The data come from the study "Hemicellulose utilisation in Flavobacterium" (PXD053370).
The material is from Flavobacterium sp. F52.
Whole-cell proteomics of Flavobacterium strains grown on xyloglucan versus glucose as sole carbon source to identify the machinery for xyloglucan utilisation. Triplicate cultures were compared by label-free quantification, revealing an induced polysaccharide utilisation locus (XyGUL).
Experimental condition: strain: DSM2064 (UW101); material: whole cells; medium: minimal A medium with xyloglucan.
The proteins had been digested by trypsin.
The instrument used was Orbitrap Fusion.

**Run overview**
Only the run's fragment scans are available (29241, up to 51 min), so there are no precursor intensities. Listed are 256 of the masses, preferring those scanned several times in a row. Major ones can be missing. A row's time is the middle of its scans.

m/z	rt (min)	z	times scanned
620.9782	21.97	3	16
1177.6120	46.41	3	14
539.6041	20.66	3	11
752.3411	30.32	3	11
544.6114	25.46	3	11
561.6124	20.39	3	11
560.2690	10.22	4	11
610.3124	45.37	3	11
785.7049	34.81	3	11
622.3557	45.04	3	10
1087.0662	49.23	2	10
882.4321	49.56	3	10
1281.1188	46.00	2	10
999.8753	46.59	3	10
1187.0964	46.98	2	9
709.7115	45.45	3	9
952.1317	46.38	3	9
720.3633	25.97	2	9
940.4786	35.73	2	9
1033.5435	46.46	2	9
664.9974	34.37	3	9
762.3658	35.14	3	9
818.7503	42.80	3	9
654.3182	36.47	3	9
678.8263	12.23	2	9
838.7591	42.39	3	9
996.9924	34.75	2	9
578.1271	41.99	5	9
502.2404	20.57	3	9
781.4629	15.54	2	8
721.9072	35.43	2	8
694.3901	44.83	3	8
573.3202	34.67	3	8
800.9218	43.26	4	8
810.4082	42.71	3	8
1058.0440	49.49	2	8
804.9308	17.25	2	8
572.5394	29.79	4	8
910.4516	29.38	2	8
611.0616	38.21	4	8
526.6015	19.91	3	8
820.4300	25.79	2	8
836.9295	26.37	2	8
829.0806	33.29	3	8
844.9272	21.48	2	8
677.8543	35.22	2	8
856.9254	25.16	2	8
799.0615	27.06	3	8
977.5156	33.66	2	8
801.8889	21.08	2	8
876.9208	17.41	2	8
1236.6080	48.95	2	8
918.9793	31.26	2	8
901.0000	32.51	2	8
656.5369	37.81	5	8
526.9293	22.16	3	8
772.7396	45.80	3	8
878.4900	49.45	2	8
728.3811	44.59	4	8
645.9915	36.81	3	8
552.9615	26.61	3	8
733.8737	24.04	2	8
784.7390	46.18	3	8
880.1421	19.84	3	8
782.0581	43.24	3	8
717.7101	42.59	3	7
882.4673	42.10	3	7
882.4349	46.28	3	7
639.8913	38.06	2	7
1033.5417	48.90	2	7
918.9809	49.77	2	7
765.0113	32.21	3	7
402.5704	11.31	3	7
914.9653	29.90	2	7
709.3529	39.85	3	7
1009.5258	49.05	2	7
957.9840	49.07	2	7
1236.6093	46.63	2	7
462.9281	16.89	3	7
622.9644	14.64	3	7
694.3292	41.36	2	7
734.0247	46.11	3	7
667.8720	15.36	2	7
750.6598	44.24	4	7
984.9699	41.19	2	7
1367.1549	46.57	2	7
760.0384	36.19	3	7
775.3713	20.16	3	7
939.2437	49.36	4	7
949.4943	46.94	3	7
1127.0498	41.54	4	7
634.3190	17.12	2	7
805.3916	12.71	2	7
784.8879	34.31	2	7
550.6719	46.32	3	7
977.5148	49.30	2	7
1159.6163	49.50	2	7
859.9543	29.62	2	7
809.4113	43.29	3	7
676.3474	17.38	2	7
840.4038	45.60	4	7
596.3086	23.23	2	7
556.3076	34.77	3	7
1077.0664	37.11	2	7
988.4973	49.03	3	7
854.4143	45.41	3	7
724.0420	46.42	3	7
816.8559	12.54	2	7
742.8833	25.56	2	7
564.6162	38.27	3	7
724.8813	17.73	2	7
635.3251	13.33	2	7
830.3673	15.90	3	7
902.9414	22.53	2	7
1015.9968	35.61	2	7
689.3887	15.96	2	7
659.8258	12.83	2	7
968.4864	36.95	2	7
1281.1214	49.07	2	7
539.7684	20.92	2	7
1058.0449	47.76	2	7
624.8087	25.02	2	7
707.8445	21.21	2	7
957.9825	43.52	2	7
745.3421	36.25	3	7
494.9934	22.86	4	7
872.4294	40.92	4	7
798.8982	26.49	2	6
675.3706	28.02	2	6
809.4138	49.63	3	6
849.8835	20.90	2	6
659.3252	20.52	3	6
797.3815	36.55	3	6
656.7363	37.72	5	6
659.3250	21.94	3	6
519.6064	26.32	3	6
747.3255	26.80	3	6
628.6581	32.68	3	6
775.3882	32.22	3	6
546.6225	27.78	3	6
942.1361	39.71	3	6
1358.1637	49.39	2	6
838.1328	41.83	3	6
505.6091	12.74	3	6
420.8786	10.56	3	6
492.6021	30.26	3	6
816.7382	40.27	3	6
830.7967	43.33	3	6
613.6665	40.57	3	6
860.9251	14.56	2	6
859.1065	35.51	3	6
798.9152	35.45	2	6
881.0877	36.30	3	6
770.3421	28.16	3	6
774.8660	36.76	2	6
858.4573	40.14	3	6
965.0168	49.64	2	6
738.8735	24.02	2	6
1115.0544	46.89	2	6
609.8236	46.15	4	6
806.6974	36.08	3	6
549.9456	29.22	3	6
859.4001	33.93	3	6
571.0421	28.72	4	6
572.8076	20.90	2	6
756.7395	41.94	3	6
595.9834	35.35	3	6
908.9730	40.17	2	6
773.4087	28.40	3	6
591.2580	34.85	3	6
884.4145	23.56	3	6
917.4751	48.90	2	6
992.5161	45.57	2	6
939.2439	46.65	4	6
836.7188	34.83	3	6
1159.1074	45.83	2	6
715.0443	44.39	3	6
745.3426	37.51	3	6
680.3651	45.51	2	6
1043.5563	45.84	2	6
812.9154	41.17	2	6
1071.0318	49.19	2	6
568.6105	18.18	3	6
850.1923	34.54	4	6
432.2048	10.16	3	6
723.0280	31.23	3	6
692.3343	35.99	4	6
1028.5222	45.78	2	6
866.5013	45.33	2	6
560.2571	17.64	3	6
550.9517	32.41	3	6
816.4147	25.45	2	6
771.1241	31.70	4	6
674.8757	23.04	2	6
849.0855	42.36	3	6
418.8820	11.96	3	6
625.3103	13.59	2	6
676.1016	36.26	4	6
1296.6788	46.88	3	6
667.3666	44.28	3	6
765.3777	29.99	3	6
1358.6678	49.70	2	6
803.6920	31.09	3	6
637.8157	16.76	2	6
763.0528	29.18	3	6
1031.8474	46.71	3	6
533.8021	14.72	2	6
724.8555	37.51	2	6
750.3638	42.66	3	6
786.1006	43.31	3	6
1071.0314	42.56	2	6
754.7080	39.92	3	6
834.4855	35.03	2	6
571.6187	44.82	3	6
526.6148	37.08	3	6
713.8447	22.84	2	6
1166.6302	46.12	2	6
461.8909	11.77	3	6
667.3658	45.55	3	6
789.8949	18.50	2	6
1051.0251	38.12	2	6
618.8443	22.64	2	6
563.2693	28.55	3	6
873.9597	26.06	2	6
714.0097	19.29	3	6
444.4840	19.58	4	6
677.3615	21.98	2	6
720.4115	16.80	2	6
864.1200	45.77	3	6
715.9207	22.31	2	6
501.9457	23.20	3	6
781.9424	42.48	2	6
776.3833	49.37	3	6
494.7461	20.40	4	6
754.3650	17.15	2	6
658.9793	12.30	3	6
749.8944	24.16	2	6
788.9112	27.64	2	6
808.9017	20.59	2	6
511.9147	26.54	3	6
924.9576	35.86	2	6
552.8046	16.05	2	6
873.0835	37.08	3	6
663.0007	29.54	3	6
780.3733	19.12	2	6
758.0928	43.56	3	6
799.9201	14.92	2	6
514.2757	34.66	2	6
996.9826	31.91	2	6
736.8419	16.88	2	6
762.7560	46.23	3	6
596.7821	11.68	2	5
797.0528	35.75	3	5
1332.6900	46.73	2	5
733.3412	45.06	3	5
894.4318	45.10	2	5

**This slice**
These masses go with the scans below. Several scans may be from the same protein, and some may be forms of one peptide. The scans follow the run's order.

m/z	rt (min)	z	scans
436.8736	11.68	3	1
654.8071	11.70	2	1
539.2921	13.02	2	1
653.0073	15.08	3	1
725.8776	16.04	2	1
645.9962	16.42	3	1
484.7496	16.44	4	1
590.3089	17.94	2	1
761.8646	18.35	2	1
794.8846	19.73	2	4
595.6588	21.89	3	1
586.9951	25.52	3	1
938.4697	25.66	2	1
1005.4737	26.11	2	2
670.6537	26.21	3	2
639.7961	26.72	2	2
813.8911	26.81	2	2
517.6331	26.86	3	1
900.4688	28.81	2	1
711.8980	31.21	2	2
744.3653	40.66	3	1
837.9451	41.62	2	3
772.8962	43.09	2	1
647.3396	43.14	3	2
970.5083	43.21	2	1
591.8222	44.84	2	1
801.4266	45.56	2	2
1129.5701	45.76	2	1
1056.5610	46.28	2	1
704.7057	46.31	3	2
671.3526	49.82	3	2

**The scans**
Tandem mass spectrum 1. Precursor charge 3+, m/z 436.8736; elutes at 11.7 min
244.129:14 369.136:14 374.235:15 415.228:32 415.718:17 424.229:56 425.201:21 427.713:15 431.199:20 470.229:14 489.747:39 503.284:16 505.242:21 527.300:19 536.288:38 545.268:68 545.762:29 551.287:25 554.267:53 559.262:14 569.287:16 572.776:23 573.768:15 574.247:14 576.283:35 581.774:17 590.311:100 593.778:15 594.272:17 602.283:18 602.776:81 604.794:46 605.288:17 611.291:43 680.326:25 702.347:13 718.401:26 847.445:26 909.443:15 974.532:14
Match: SNEMEKSELNK - firm
Matched peaks: 244.129 = y_2-NH3; 374.235 = y_3; 415.228 = y_7-H2O^2; 415.718 = y_7-NH3^2; 424.229 = y_7^2; 431.199 = p-NH3^3; 489.747 = y_8^2; 503.284 = y_4; 545.268 = y_9-H2O^2; 545.762 = y_9-NH3^2; 554.267 = y_9^2; 590.311 = y_5; 602.283 = y_10-H2O^2; 602.776 = y_10-NH3^2; 611.291 = y_10^2; 718.401 = y_6; 847.445 = y_7

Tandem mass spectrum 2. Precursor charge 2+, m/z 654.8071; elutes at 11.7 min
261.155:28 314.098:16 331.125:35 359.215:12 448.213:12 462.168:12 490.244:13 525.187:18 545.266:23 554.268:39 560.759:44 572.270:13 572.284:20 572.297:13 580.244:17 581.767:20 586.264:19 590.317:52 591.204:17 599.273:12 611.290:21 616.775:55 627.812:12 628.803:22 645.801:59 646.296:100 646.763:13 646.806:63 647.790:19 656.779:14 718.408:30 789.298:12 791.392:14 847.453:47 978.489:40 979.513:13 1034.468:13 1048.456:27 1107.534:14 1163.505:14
Same neutral mass as scan 1, in a different charge state and at about the same time. Shared peaks include that scan's y_5, y_6, y_7, y_9^2 and y_10^2.
Match: SNEMEKSELNK - firm
Matched peaks: 261.155 = y_2; 314.098 = b_3-NH3; 331.125 = b_3; 462.168 = b_4; 545.266 = y_9-H2O^2; 554.268 = y_9^2; 572.297 = y_5-H2O; 590.317 = y_5; 591.204 = b_5; 611.290 = y_10^2; 645.801 = p-H2O^2; 646.296 = p-NH3^2; 718.408 = y_6; 789.298 = b_7-NH3; 847.453 = y_7; 978.489 = y_8; 1048.456 = b_9; 1107.534 = y_9

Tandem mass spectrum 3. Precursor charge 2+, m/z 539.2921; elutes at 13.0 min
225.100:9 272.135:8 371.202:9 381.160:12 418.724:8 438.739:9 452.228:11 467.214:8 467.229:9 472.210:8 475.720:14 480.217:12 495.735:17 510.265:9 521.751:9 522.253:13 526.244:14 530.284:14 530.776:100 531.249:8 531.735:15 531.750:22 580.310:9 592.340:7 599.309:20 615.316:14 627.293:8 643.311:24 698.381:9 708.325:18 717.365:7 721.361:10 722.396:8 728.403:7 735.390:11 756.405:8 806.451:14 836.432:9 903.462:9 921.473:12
Match: RDKNELFR - firm
Matched peaks: 272.135 = b_2; 530.284 = p-H2O^2; 530.776 = p-NH3^2; 615.316 = a_5; 643.311 = b_5; 728.403 = a_6; 756.405 = b_6; 806.451 = y_6; 903.462 = b_7; 921.473 = y_7

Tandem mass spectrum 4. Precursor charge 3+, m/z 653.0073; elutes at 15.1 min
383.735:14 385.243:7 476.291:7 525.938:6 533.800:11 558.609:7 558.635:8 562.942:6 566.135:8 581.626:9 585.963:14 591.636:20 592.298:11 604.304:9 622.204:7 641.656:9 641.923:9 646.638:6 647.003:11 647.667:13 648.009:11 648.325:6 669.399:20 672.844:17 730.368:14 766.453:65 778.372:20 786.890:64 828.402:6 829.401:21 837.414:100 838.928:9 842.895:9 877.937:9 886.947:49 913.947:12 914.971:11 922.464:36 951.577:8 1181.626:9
Match: LAVTNNYDN(+0.98)GKPPATRPK - firm
Source protein: PKD domain protein (BB050_01360, A0AAC9CYU8, Flavobacterium anhuiense)
Matched peaks: 383.735 = y_7^2; 385.243 = b_4; 476.291 = y_9^2; 533.800 = y_10^2; 558.609 = y_15^3; 591.636 = y_16^3; 647.003 = p-H2O^3; 669.399 = y_6; 672.844 = y_12^2; 766.453 = y_7; 778.372 = y_14-NH3^2; 786.890 = y_14^2; 828.402 = y_15-H2O^2; 837.414 = y_15^2; 877.937 = y_16-H2O^2; 886.947 = y_16^2; 913.947 = y_17-NH3^2; 922.464 = y_17^2; 951.577 = y_9; 1181.626 = y_11

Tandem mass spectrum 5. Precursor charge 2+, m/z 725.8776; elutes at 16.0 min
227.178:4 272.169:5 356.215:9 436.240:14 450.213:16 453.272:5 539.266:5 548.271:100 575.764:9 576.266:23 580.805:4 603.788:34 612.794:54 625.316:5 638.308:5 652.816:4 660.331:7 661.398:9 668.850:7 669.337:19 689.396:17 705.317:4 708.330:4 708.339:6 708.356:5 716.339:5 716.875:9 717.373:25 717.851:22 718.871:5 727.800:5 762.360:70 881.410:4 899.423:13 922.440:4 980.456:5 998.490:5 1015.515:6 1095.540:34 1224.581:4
Match: ILEPVHPNDTSTK - firm
Matched peaks: 227.178 = b_2; 356.215 = b_3; 436.240 = y_4; 450.213 = y_8^2; 453.272 = b_4; 539.266 = y_10-H2O^2; 548.271 = y_10^2; 603.788 = y_11-H2O^2; 612.794 = y_11^2; 660.331 = y_12-H2O^2; 661.398 = a_6; 669.337 = y_12^2; 689.396 = b_6; 716.875 = p-H2O^2; 717.373 = p-NH3^2; 762.360 = y_7; 881.410 = y_8-H2O; 899.423 = y_8; 998.490 = y_9; 1015.515 = b_9; 1095.540 = y_10; 1224.581 = y_11

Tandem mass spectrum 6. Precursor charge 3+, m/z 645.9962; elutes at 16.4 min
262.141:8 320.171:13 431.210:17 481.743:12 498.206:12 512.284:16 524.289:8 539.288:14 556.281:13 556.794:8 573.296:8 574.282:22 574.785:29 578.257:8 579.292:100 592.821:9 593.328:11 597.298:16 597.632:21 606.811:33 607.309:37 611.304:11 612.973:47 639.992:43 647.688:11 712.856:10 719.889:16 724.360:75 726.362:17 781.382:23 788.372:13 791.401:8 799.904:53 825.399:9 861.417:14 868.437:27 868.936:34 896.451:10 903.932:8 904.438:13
Match: VTHC(+57.02)LITHLHPDHIDK - firm
Source protein: Metal-dependent hydrolase (BB050_02596, A0AAC9GIV1, Flavobacterium anhuiense)
Matched peaks: 262.141 = y_2; 320.171 = b_3-H2O; 431.210 = y_7^2; 481.743 = b_8^2; 498.206 = b_4; 512.284 = y_4; 556.281 = y_9^2; 578.257 = int. PDHID; 579.292 = y_14^3; 606.811 = b_10^2; 607.309 = b_10^2+i; 611.304 = b_5; 612.973 = y_15^3; 639.992 = p-H2O^3; 712.856 = b_12^2; 719.889 = y_12^2; 724.360 = y_6; 781.382 = b_13^2; 791.401 = y_13-NH3^2; 799.904 = y_13^2; 861.417 = y_7; 868.437 = y_14^2; 868.936 = y_14^2+i

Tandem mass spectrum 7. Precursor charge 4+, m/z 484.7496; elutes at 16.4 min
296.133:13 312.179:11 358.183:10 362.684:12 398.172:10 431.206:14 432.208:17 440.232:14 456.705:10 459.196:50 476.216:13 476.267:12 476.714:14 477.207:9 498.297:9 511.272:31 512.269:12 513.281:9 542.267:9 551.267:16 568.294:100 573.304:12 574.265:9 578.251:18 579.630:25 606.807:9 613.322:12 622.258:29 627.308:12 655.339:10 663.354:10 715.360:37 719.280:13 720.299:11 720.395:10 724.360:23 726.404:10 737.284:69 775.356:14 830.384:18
The same neutral mass as scan 6, in a different charge state and at about the same time. Recurring here: that scan's b_10^2, y_6 and y_7^2.
Match: VTHC(+57.02)LITHLHPDHIDK - good
Source protein: Metal-dependent hydrolase (BB050_02596, A0AAC9GIV1, Flavobacterium anhuiense)
Matched peaks: 362.684 = y_6^2; 431.206 = y_7^2; 606.807 = b_10^2; 627.308 = y_5; 655.339 = b_11^2; 663.354 = y_11^2; 724.360 = y_6
Further peaks fit a co-eluting peptide: HSAYYDFGAQHR (3+, m/z 484.55): 296.133 = b_3; 312.179 = y_2; 440.232 = y_3; 459.196 = b_4; 511.272 = y_4; 568.294 = y_5; 622.258 = b_5; 715.360 = y_6; 737.284 = b_6; 830.384 = y_7

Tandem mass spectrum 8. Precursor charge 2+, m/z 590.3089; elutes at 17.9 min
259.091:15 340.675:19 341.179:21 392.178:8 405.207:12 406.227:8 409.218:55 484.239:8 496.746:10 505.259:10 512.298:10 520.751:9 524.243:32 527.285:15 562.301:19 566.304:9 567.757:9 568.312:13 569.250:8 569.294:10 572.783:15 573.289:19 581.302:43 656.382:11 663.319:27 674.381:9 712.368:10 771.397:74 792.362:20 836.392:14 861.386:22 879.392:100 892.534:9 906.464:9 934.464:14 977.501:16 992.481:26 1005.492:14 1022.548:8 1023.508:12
Match: GILSERDYAR - firm
Source protein: Signal-transduction protein (NU08_4007, A0A444VTD1, Flavobacterium anhuiense)
Matched peaks: 340.675 = y_5^2; 409.218 = y_3; 496.746 = y_8-NH3^2; 505.259 = y_8^2; 524.243 = y_4; 581.302 = p-H2O^2; 656.382 = b_6; 663.319 = y_5-NH3; 771.397 = b_7; 792.362 = y_6-NH3; 879.392 = y_7-NH3; 906.464 = a_8; 934.464 = b_8; 977.501 = a_9; 992.481 = y_8-NH3; 1005.492 = b_9

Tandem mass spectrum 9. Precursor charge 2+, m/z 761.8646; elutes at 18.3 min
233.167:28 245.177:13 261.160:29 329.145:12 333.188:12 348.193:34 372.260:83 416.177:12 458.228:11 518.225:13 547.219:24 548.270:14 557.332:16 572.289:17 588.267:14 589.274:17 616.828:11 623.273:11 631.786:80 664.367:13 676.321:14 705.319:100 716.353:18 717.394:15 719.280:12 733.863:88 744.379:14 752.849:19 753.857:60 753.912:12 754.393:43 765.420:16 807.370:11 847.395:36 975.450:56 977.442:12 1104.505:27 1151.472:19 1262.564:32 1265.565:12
Match: LFSAEQMNDDPKK - firm
Matched peaks: 233.167 = a_2; 261.160 = b_2; 329.145 = int. AEQ; 348.193 = b_3; 372.260 = y_3; 416.177 = int. SAEQ; 548.270 = b_5; 588.267 = y_10^2; 623.273 = y_11-NH3^2; 631.786 = y_11^2; 676.321 = b_6; 705.319 = y_12^2; 716.353 = y_6; 752.849 = p-H2O^2; 807.370 = b_7; 847.395 = y_7; 975.450 = y_8; 1104.505 = y_9; 1151.472 = b_10; 1262.564 = y_11

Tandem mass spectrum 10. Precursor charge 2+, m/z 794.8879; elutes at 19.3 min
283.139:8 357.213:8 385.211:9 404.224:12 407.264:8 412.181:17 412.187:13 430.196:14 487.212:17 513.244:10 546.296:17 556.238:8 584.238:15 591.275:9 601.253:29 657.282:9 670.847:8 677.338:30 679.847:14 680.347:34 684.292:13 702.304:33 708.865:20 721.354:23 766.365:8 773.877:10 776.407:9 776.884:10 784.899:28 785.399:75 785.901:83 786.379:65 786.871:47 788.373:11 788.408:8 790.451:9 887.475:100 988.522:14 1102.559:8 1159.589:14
Match: GDKEGNTPLMAAASAR - firm
Matched peaks: 283.139 = b_3-H2O; 404.224 = y_4; 412.181 = b_4-H2O; 430.196 = b_4; 487.212 = b_5; 513.244 = b_10-H2O^2; 546.296 = y_6; 601.253 = b_6; 677.338 = y_7; 684.292 = b_7-H2O; 702.304 = b_7; 708.865 = y_14^2; 786.379 = p-NH3^2; 887.475 = y_9; 988.522 = y_10; 1102.559 = y_11; 1159.589 = y_12

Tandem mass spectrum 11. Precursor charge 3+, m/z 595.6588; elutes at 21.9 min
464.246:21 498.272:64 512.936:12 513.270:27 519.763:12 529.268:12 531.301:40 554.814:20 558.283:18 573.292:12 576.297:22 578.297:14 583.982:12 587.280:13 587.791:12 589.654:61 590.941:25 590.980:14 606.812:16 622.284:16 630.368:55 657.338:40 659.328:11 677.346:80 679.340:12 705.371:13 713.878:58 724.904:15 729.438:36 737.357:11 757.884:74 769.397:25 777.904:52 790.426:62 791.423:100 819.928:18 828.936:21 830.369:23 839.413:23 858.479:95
Match: RFNLVVEHITKEN(+0.98)GK - good
Matched peaks: 464.246 = y_8^2; 498.272 = b_8^2; 519.763 = y_9-H2O^2; 531.301 = b_4; 554.814 = b_9^2; 558.283 = y_5-H2O; 576.297 = y_5; 578.297 = y_10^2; 589.654 = p-H2O^3; 630.368 = b_5; 659.328 = y_6-H2O; 677.346 = y_6; 724.904 = b_12-H2O^2; 729.438 = b_6; 790.426 = y_7; 791.423 = b_13^2; 819.928 = b_14^2; 858.479 = b_7

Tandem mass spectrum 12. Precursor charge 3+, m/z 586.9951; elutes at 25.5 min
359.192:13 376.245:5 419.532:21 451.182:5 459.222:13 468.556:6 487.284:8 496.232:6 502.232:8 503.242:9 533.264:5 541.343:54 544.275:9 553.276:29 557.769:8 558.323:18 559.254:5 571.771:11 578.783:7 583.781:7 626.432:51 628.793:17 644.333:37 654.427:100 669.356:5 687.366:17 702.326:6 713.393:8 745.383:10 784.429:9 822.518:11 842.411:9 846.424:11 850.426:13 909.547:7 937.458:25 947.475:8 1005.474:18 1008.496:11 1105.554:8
Match: RITIGLPASYEAKPDK - firm
Matched peaks: 359.192 = y_3; 376.245 = b_7^2; 451.182 = int. ASYE; 487.284 = y_4; 496.232 = y_9-NH3^2; 541.343 = b_5; 544.275 = y_10-H2O^2; 553.276 = y_10^2; 558.323 = y_5; 626.432 = a_6; 654.427 = b_6; 669.356 = y_6-H2O; 687.366 = y_6; 822.518 = b_8; 850.426 = y_7; 909.547 = b_9; 937.458 = y_8; 1008.496 = y_9; 1105.554 = y_10

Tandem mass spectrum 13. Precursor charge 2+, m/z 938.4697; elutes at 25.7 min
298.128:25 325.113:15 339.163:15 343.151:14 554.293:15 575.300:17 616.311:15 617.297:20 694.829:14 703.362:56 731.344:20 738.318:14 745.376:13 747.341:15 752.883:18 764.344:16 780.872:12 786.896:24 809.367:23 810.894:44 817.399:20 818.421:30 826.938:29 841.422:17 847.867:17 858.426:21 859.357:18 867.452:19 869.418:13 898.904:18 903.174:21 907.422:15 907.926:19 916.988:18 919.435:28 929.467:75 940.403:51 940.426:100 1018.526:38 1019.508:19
Match: ELMKDQLVTN(+0.98)QDEALK - tentative
Matched peaks: 575.300 = y_5; 617.297 = b_5; 703.362 = y_6; 764.344 = b_13-H2O^2; 817.399 = y_14^2; 841.422 = b_7-NH3; 858.426 = b_7; 919.435 = y_8; 929.467 = p-H2O^2

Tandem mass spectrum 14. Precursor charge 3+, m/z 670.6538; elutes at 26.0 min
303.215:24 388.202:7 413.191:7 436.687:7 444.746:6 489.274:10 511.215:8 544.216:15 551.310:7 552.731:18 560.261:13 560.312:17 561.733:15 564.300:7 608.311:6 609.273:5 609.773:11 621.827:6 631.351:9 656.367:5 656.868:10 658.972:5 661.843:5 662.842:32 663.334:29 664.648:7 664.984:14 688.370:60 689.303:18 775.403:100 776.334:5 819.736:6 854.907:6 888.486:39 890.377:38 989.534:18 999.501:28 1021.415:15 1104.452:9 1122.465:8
Match: HFQFESNMTLSGAAADKR - firm
Source protein: Prokaryotic molybdopterin-containing oxidoreductase family, iron-sulfur binding subunit (SAMN02927916_0284, A0ABY0L546, Flavobacterium anhuiense)
Matched peaks: 303.215 = y_2; 388.202 = y_8^2; 413.191 = b_3; 436.687 = b_7-H2O^2; 444.746 = y_9^2; 489.274 = y_4; 511.215 = b_8^2; 552.731 = b_9-H2O^2; 560.261 = b_4; 560.312 = y_5; 561.733 = b_9^2; 609.273 = b_10-H2O^2; 631.351 = y_6; 664.648 = p-H2O^3; 664.984 = p-NH3^3; 688.370 = y_7; 689.303 = b_5; 775.403 = y_8; 776.334 = b_6; 854.907 = y_16-NH3^2; 888.486 = y_9; 890.377 = b_7; 989.534 = y_10; 1021.415 = b_8; 1104.452 = b_9-H2O; 1122.465 = b_9

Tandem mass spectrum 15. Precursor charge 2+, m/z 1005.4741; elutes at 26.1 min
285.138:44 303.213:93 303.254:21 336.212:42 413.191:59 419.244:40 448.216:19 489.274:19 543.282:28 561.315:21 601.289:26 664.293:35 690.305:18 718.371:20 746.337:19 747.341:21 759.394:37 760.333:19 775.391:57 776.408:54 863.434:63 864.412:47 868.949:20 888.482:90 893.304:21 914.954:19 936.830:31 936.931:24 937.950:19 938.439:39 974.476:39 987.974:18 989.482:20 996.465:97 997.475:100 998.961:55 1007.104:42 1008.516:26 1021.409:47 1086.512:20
Same neutral mass as scan 14, in a different charge state and at about the same time. The peaks in common include that scan's b_3, b_8, y_2, y_4, y_8 and y_9.
Match: HFQFESNMTLSGAAADKR - firm
Source protein: Prokaryotic molybdopterin-containing oxidoreductase family, iron-sulfur binding subunit (SAMN02927916_0284, A0ABY0L546, Flavobacterium anhuiense)
Matched peaks: 285.138 = b_2; 303.213 = y_2; 413.191 = b_3; 489.274 = y_4; 543.282 = y_5-NH3; 690.305 = b_12^2; 775.391 = y_8; 888.482 = y_9; 936.931 = y_17^2; 996.465 = p-H2O^2; 1021.409 = b_8

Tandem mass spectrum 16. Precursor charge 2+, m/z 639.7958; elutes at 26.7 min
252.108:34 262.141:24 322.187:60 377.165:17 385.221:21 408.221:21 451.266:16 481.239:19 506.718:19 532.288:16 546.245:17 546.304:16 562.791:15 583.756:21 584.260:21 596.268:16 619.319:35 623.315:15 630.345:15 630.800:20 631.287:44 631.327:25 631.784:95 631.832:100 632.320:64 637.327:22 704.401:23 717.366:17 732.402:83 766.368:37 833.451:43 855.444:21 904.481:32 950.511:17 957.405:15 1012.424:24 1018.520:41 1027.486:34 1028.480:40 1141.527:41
Match: HNNFELSDFR - firm
Source protein: PKD domain protein (BB050_01360, A0AAC9CYU8, Flavobacterium anhuiense)
Matched peaks: 252.108 = b_2; 322.187 = y_2; 619.319 = y_5-H2O; 631.287 = p-NH3^2; 637.327 = y_5; 766.368 = y_6; 957.405 = b_8; 1027.486 = y_8; 1028.480 = y_8+i; 1141.527 = y_9
Further peaks fit a co-eluting peptide: RVEFSITANDK (2+, m/z 640.34): 262.141 = y_2; 385.221 = b_3; 532.288 = b_4; 732.402 = b_6; 833.451 = b_7; 904.481 = b_8

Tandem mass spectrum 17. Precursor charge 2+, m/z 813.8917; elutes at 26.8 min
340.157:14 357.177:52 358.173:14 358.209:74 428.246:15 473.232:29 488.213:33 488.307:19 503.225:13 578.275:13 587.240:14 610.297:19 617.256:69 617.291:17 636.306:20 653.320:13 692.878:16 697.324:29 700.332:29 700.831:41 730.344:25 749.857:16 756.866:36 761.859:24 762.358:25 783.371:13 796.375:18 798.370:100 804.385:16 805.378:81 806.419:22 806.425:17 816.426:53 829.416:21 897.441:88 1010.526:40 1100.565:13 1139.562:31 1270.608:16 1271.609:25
Match: NLEMEIVTSHDPNK - firm
Source protein: PKD domain protein (BB050_01360, A0AAC9CYU8, Flavobacterium anhuiense)
Matched peaks: 340.157 = b_3-NH3; 357.177 = b_3; 358.209 = y_3; 473.232 = y_4; 488.213 = b_4; 610.297 = y_5; 617.256 = b_5; 697.324 = y_6; 700.332 = y_12^2; 700.831 = y_12^2+i; 730.344 = b_6; 756.866 = y_13^2; 798.370 = y_7; 805.378 = p-NH3^2; 829.416 = b_7; 897.441 = y_8; 1010.526 = y_9; 1139.562 = y_10; 1270.608 = y_11

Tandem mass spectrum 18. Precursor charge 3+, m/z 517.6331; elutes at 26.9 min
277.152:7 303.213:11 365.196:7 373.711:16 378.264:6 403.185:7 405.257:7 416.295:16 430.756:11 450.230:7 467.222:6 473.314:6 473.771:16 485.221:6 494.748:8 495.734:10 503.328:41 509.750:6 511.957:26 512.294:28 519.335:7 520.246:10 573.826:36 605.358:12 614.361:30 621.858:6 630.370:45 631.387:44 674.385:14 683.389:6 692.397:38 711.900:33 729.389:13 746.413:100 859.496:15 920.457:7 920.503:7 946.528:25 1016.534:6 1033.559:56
Match: KYLLSSLDQSLKR - firm
Source protein: Aldo/keto reductase (NU08_0124, A0A444W456, Flavobacterium anhuiense)
Matched peaks: 277.152 = int. YL; 303.213 = y_2; 365.196 = y_6-NH3^2; 373.711 = y_6^2; 403.185 = int. SSLD; 416.295 = y_3; 473.771 = y_8^2; 503.328 = y_4; 511.957 = p-NH3^3; 512.294 = p-NH3^3+i; 573.826 = y_10^2; 605.358 = b_5; 614.361 = y_5-NH3; 621.858 = y_11-NH3^2; 630.370 = y_11^2; 631.387 = y_5; 674.385 = b_6-H2O; 692.397 = b_6; 711.900 = y_12^2; 729.389 = y_6-NH3; 746.413 = y_6; 859.496 = y_7; 920.503 = b_8; 946.528 = y_8; 1016.534 = y_9-NH3; 1033.559 = y_9

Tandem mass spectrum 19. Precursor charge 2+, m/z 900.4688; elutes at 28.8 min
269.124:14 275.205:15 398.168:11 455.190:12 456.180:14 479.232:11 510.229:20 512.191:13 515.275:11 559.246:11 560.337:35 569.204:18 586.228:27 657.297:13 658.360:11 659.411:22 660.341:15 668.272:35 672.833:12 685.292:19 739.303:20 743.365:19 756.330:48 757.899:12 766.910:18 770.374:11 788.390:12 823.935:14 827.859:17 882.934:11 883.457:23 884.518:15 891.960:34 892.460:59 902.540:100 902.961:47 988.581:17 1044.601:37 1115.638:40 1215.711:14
Match: GPNEGMVAGQSLVDAVKK - firm
Matched peaks: 269.124 = b_3; 275.205 = y_2; 398.168 = b_4; 455.190 = b_5; 560.337 = y_5; 569.204 = b_6-NH3; 586.228 = b_6; 657.297 = a_7; 659.411 = y_6; 668.272 = b_7-NH3; 685.292 = b_7; 739.303 = b_8-NH3; 756.330 = b_8; 757.899 = y_15-NH3^2; 891.960 = p-NH3^2; 892.460 = p-NH3^2+i; 1044.601 = y_10; 1115.638 = y_11

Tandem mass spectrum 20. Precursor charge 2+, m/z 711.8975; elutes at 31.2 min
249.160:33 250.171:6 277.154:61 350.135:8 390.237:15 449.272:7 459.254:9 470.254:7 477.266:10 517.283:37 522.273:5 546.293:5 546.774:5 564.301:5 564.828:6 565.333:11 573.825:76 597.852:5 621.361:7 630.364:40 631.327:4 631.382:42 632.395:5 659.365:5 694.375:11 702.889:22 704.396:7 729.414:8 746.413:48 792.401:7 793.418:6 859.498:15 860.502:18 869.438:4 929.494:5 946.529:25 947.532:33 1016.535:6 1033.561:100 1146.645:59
Against scan 18, this peptide measures about 128.10 Da lighter. Shared peaks include that scan's y_5, y_6, y_7, y_8, y_9, y_10^2 and y_11^2. Shifted by that mass: scan 18's b_5 to 477.266 (b_4 here), b_6 to 564.301 (b_5 here).
Match: YLLSSLDQSLKR - firm
Source protein: Aldo/keto reductase (NU08_0124, A0A444W456, Flavobacterium anhuiense)
Matched peaks: 249.160 = a_2; 277.154 = b_2; 390.237 = b_3; 449.272 = a_4; 459.254 = b_4-H2O; 477.266 = b_4; 517.283 = y_9^2; 546.293 = b_5-H2O; 564.301 = b_5; 573.825 = y_10^2; 621.361 = y_11-H2O^2; 630.364 = y_11^2; 631.382 = y_5; 702.889 = p-H2O^2; 746.413 = y_6; 859.498 = y_7; 929.494 = y_8-NH3; 946.529 = y_8; 1016.535 = y_9-NH3; 1033.561 = y_9; 1146.645 = y_10

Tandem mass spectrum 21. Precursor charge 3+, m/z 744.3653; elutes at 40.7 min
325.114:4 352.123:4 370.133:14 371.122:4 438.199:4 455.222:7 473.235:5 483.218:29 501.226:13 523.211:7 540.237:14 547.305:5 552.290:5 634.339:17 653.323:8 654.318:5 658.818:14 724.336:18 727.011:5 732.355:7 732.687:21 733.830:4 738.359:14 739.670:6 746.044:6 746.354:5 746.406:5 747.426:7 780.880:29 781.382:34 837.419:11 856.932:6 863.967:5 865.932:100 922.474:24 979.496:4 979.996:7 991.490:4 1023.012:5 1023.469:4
Match: EGSNLGLLMHSTDELSAELSK - firm
Matched peaks: 370.133 = b_4-H2O; 371.122 = b_4-NH3; 473.235 = a_5; 483.218 = b_5-H2O; 501.226 = b_5; 540.237 = b_6-H2O; 547.305 = y_5; 634.339 = y_6; 653.323 = b_7-H2O; 658.818 = y_12^2; 724.336 = y_13^2; 733.830 = b_14-H2O^2; 738.359 = p-H2O^3; 747.426 = y_7; 780.880 = y_14^2; 781.382 = y_14^2+i; 837.419 = y_15^2; 856.932 = y_16-H2O^2; 865.932 = y_16^2; 922.474 = y_17^2; 979.496 = y_18^2; 979.996 = y_18^2+i; 991.490 = y_9; 1023.012 = y_19^2

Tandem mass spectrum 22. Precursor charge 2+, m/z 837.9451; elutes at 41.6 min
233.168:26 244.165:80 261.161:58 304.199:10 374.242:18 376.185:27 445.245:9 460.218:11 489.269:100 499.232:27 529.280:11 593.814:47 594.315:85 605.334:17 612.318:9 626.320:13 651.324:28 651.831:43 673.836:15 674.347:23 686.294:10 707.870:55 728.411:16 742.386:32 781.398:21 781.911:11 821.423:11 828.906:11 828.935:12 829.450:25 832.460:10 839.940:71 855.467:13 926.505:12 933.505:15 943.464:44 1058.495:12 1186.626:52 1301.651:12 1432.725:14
Match: LFLDPYAIHFVDPK - firm
Matched peaks: 244.165 = y_2; 261.161 = b_2; 374.242 = b_3; 376.185 = int. FLD; 445.245 = int. PYAI; 489.269 = b_4; 499.232 = int. HFVD; 593.814 = y_10^2; 605.334 = y_5; 651.324 = y_11^2; 651.831 = y_11^2+i; 707.870 = y_12^2; 742.386 = y_6; 781.398 = y_13^2; 828.935 = p-H2O^2; 855.467 = y_7; 926.505 = y_8; 933.505 = b_8; 1186.626 = y_10; 1301.651 = y_11

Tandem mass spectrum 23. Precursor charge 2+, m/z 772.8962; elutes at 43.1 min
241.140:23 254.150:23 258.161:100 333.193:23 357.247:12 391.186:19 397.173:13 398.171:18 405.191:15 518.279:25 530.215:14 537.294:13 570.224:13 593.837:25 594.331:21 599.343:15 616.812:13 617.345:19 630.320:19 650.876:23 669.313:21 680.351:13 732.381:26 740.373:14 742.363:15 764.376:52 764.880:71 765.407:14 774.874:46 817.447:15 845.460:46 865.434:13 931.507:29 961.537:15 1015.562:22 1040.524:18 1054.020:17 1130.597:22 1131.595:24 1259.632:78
Match: WVEN(+0.98)GLLDVLEEK - firm
Source protein: Aldo/keto reductase (NU08_0124, A0A444W456, Flavobacterium anhuiense)
Matched peaks: 258.161 = a_2; 405.191 = y_3; 518.279 = y_4; 530.215 = b_4; 570.224 = b_5-NH3; 599.343 = y_5-H2O; 617.345 = y_5; 630.320 = y_11^2; 732.381 = y_6; 764.376 = p-NH3^2; 764.880 = p-NH3^2+i; 845.460 = y_7; 1015.562 = y_9; 1130.597 = y_10; 1131.595 = y_10+i; 1259.632 = y_11

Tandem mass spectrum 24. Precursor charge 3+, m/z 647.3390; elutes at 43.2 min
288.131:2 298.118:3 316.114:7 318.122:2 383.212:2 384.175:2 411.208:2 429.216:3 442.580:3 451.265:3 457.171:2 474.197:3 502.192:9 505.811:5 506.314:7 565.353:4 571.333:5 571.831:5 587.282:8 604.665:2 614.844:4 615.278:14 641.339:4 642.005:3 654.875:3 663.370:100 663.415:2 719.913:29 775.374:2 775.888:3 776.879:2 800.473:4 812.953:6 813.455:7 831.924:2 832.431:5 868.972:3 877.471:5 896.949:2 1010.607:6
Match: GEEWLPSMPLHVLLYR - firm
Matched peaks: 316.114 = b_3; 429.216 = int. LPSM; 451.265 = y_3; 474.197 = a_4; 502.192 = b_4; 505.811 = y_8^2; 571.333 = y_9^2; 571.831 = y_9^2+i; 587.282 = a_5; 614.844 = y_10^2; 615.278 = b_5; 641.339 = p-H2O^3; 663.370 = y_11^2; 663.415 = y_5; 719.913 = y_12^2; 800.473 = y_6; 812.953 = y_13^2; 813.455 = y_13^2+i; 868.972 = y_14-NH3^2; 877.471 = y_14^2; 1010.607 = y_8

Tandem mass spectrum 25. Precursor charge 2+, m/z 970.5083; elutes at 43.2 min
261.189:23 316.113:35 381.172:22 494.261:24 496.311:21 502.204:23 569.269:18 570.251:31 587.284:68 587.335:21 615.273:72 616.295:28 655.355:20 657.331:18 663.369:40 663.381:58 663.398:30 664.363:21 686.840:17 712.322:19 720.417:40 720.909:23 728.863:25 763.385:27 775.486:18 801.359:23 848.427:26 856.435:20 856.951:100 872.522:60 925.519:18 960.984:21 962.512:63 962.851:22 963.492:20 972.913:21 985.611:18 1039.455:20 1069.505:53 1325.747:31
Same neutral mass as scan 24, at another charge and at about the same time. Shared peaks include that scan's b_3, b_5 and y_11^2.
Match: GEEWLPSMPLHVLLYR - tentative
Matched peaks: 316.113 = b_3; 615.273 = b_5; 663.369 = y_11^2; 712.322 = b_6; 1325.747 = y_11

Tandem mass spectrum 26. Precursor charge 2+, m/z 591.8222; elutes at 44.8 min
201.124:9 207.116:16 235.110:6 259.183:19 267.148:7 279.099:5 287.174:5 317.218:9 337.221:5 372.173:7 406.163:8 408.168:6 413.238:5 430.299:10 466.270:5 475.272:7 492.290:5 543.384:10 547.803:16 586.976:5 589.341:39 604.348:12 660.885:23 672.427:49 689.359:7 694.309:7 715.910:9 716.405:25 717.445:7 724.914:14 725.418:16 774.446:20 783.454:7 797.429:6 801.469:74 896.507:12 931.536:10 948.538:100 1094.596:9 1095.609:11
Match: SFFEELLGLK - firm
Matched peaks: 235.110 = b_2; 317.218 = y_3; 372.173 = int. EEL; 406.163 = int. FEE; 413.238 = int. ELLG; 430.299 = y_4; 543.384 = y_5; 672.427 = y_6; 783.454 = y_7-H2O; 801.469 = y_7; 948.538 = y_8; 1095.609 = y_9

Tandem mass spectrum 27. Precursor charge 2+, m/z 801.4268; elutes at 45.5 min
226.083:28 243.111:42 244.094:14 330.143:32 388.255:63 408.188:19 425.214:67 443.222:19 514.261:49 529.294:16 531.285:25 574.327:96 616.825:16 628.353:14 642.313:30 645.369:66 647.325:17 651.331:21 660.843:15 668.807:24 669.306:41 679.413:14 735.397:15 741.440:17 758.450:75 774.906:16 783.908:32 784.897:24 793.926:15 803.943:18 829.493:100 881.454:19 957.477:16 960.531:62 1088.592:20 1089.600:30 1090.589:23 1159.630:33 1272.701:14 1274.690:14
Match: NQSLAQMALAWLQK - firm
Source protein: Aldo/keto reductase (NU08_0124, A0A444W456, Flavobacterium anhuiense)
Matched peaks: 226.083 = b_2-NH3; 243.111 = b_2; 330.143 = b_3; 388.255 = y_3; 425.214 = b_4-H2O; 443.222 = b_4; 514.261 = b_5; 574.327 = y_4; 628.353 = y_5-NH3; 642.313 = b_6; 645.369 = y_5; 735.397 = y_13-H2O^2; 741.440 = y_6-NH3; 758.450 = y_6; 829.493 = y_7; 957.477 = b_9; 960.531 = y_8; 1088.592 = y_9; 1159.630 = y_10; 1272.701 = y_11

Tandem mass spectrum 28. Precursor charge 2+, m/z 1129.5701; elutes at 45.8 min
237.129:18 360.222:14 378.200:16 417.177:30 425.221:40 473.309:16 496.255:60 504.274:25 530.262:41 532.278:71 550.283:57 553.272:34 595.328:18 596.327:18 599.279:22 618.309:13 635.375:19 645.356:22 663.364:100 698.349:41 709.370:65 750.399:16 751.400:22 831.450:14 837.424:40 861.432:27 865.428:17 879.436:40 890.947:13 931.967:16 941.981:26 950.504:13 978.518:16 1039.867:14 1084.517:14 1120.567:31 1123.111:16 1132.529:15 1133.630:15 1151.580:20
Match: TYLTAISEVENSLQNVAMFK - firm
Matched peaks: 378.200 = b_3; 425.221 = y_3; 496.255 = y_4; 532.278 = b_5-H2O; 550.283 = b_5; 595.328 = y_5; 635.375 = a_6; 645.356 = b_6-H2O; 663.364 = b_6; 709.370 = y_6; 750.399 = b_7; 837.424 = y_7; 861.432 = b_8-H2O; 879.436 = b_8; 931.967 = y_17-H2O^2; 950.504 = y_8; 978.518 = b_9; 1120.567 = p-H2O^2; 1151.580 = y_10

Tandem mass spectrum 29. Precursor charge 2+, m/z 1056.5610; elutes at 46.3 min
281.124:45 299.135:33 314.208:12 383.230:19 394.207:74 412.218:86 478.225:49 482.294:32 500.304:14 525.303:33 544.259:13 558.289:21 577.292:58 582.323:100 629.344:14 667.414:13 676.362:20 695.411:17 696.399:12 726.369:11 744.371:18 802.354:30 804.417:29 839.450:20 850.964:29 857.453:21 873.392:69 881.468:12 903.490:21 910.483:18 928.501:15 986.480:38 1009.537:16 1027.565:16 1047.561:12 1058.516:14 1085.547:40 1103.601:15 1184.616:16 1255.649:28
Match: SILSVEDLAVVIADEAENPK - good
Matched peaks: 314.208 = b_3; 383.230 = b_4-H2O; 482.294 = b_5-H2O; 500.304 = b_5; 558.289 = y_5; 629.344 = b_6; 676.362 = y_13-NH3^2; 726.369 = b_7-H2O; 744.371 = b_7; 802.354 = y_7; 839.450 = b_8-H2O; 857.453 = b_8; 873.392 = y_8; 910.483 = b_9-H2O; 928.501 = b_9; 986.480 = y_9; 1009.537 = b_10-H2O; 1027.565 = b_10; 1047.561 = p-H2O^2; 1085.547 = y_10; 1184.616 = y_11; 1255.649 = y_12

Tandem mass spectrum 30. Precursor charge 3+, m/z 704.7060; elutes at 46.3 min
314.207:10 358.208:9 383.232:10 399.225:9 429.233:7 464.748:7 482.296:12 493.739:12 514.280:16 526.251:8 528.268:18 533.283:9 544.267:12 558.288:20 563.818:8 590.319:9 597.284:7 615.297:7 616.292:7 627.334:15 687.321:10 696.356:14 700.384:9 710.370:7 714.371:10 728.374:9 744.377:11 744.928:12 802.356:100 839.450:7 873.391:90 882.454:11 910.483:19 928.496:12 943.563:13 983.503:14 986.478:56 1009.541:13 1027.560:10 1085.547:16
The same neutral mass as scan 29, at another charge and at about the same time. Shared peaks include that scan's b_7, b_9, b_10, y_5, y_7, y_8, y_9 and y_10.
Match: SILSVEDLAVVIADEAENPK - firm
Matched peaks: 314.207 = b_3; 358.208 = y_3; 383.232 = b_4-H2O; 399.225 = int. DLAV; 429.233 = int. LSVE; 482.296 = b_5-H2O; 493.739 = y_9^2; 558.288 = y_5; 744.377 = b_7; 802.356 = y_7; 839.450 = b_8-H2O; 873.391 = y_8; 910.483 = b_9-H2O; 928.496 = b_9; 986.478 = y_9; 1027.560 = b_10; 1085.547 = y_10

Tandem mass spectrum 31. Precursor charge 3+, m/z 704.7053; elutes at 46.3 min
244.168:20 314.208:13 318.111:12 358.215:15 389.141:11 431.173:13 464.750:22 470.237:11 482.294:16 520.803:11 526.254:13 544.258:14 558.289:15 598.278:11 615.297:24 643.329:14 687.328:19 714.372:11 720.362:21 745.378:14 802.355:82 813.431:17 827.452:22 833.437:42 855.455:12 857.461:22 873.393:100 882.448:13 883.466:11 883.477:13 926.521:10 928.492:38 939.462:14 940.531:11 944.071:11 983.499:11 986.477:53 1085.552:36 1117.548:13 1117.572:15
The same precursor as scan 30 and at about the same time. Shared peaks include that scan's b_3, b_9, y_3, y_5, y_7, y_8, y_9 and y_10.
Match: SILSVEDLAVVIADEAENPK - firm
Matched peaks: 244.168 = y_2; 314.208 = b_3; 358.215 = y_3; 482.294 = b_5-H2O; 558.289 = y_5; 687.328 = y_6; 802.355 = y_7; 857.461 = b_8; 873.393 = y_8; 928.492 = b_9; 986.477 = y_9; 1085.552 = y_10

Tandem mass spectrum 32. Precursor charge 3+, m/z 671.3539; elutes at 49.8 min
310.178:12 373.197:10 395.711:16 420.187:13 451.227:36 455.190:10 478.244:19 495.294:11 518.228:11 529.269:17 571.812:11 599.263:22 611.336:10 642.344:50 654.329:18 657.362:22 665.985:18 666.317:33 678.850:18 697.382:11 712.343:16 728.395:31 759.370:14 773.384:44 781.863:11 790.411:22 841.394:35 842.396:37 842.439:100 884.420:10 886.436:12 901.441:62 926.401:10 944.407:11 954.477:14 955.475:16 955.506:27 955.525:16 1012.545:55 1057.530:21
Match: AALKEEMQVGLNAYALYK - tentative or AALKEEMQVGINAYALYK - tentative
I/L variants: identical fragment masses.
Source protein: Prokaryotic molybdopterin-containing oxidoreductase family, iron-sulfur binding subunit (SAMN02927916_0284, A0ABY0L546, Flavobacterium anhuiense)
Matched peaks, taking the likeliest candidate: 310.178 = y_2; 420.187 = int. NAYA; 451.227 = b_8^2; 495.294 = b_5-H2O; 518.228 = int. KEEM; 529.269 = b_10^2; 642.344 = b_6; 657.362 = y_5; 728.395 = y_6; 773.384 = b_7; 842.439 = y_7; 884.420 = b_8-NH3; 901.441 = b_8; 955.525 = y_8; 1012.545 = y_9; 1057.530 = b_10
Further peaks fit a co-eluting peptide: LHEFNSESILEISYSDK (3+, m/z 670.99): 599.263 = y_5; 841.394 = y_7; 944.407 = b_8; 954.477 = y_8

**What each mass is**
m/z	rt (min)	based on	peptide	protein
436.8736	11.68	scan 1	SNEMEKSELNK	-
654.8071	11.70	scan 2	SNEMEKSELNK	-
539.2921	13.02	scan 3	RDKNELFR	-
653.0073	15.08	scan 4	LAVTNNYDN(+0.98)GKPPATRPK	PKD domain protein (A0AAC9CYU8)
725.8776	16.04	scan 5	ILEPVHPNDTSTK	-
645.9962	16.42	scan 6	VTHC(+57.02)LITHLHPDHIDK	Metal-dependent hydrolase (A0AAC9GIV1)
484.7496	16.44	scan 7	VTHC(+57.02)LITHLHPDHIDK	Metal-dependent hydrolase (A0AAC9GIV1)
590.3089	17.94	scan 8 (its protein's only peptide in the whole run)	GILSERDYAR	Signal-transduction protein (A0A444VTD1) (rests on one peptide)
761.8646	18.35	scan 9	LFSAEQMNDDPKK	-
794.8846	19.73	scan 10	GDKEGNTPLMAAASAR	-
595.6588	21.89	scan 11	RFNLVVEHITKEN(+0.98)GK	-
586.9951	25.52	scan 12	RITIGLPASYEAKPDK	-
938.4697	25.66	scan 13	ELMKDQLVTN(+0.98)QDEALK (uncertain)	-
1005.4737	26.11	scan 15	HFQFESNMTLSGAAADKR	Prokaryotic molybdopterin-containing oxidoreductase family, iron-sulfur binding subunit (A0ABY0L546)
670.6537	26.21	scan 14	HFQFESNMTLSGAAADKR	Prokaryotic molybdopterin-containing oxidoreductase family, iron-sulfur binding subunit (A0ABY0L546)
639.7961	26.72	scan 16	HNNFELSDFR	PKD domain protein (A0AAC9CYU8)
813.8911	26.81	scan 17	NLEMEIVTSHDPNK	PKD domain protein (A0AAC9CYU8)
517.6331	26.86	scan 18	KYLLSSLDQSLKR	Aldo/keto reductase (A0A444W456)
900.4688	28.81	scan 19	GPNEGMVAGQSLVDAVKK	-
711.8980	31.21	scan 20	YLLSSLDQSLKR	Aldo/keto reductase (A0A444W456)
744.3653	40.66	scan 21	EGSNLGLLMHSTDELSAELSK	-
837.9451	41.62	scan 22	LFLDPYAIHFVDPK	-
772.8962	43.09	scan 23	WVEN(+0.98)GLLDVLEEK	Aldo/keto reductase (A0A444W456)
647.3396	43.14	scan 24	GEEWLPSMPLHVLLYR	-
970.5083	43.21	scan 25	GEEWLPSMPLHVLLYR (uncertain)	-
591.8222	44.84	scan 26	SFFEELLGLK	-
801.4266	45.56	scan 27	NQSLAQMALAWLQK	Aldo/keto reductase (A0A444W456)
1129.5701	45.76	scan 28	TYLTAISEVENSLQNVAMFK	-
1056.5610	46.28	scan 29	SILSVEDLAVVIADEAENPK	-
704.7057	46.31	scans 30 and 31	SILSVEDLAVVIADEAENPK	-
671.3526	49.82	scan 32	AALKEEMQVGLNAYALYK (I or L uncertain)	Prokaryotic molybdopterin-containing oxidoreductase family, iron-sulfur binding subunit (A0ABY0L546)

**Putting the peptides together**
- Scans 4, 16 and 17: 3 peptides of PKD domain protein (BB050_01360, A0AAC9CYU8, Flavobacterium anhuiense). These scans cover residues 92-109, 176-185 and 299-312 of its 650 residues.
- Scans 14, 15 and 32: 2 peptides of Prokaryotic molybdopterin-containing oxidoreductase family, iron-sulfur binding subunit (SAMN02927916_0284, A0ABY0L546, Flavobacterium anhuiense). These scans cover residues 279-296 and 653-670 of its 1016 residues.
- Scans 18, 20, 23 and 27: 4 peptides of Aldo/keto reductase (NU08_0124, A0A444W456, Flavobacterium anhuiense). These scans cover residues 103-115, 191-203 and 263-276 of its 318 residues.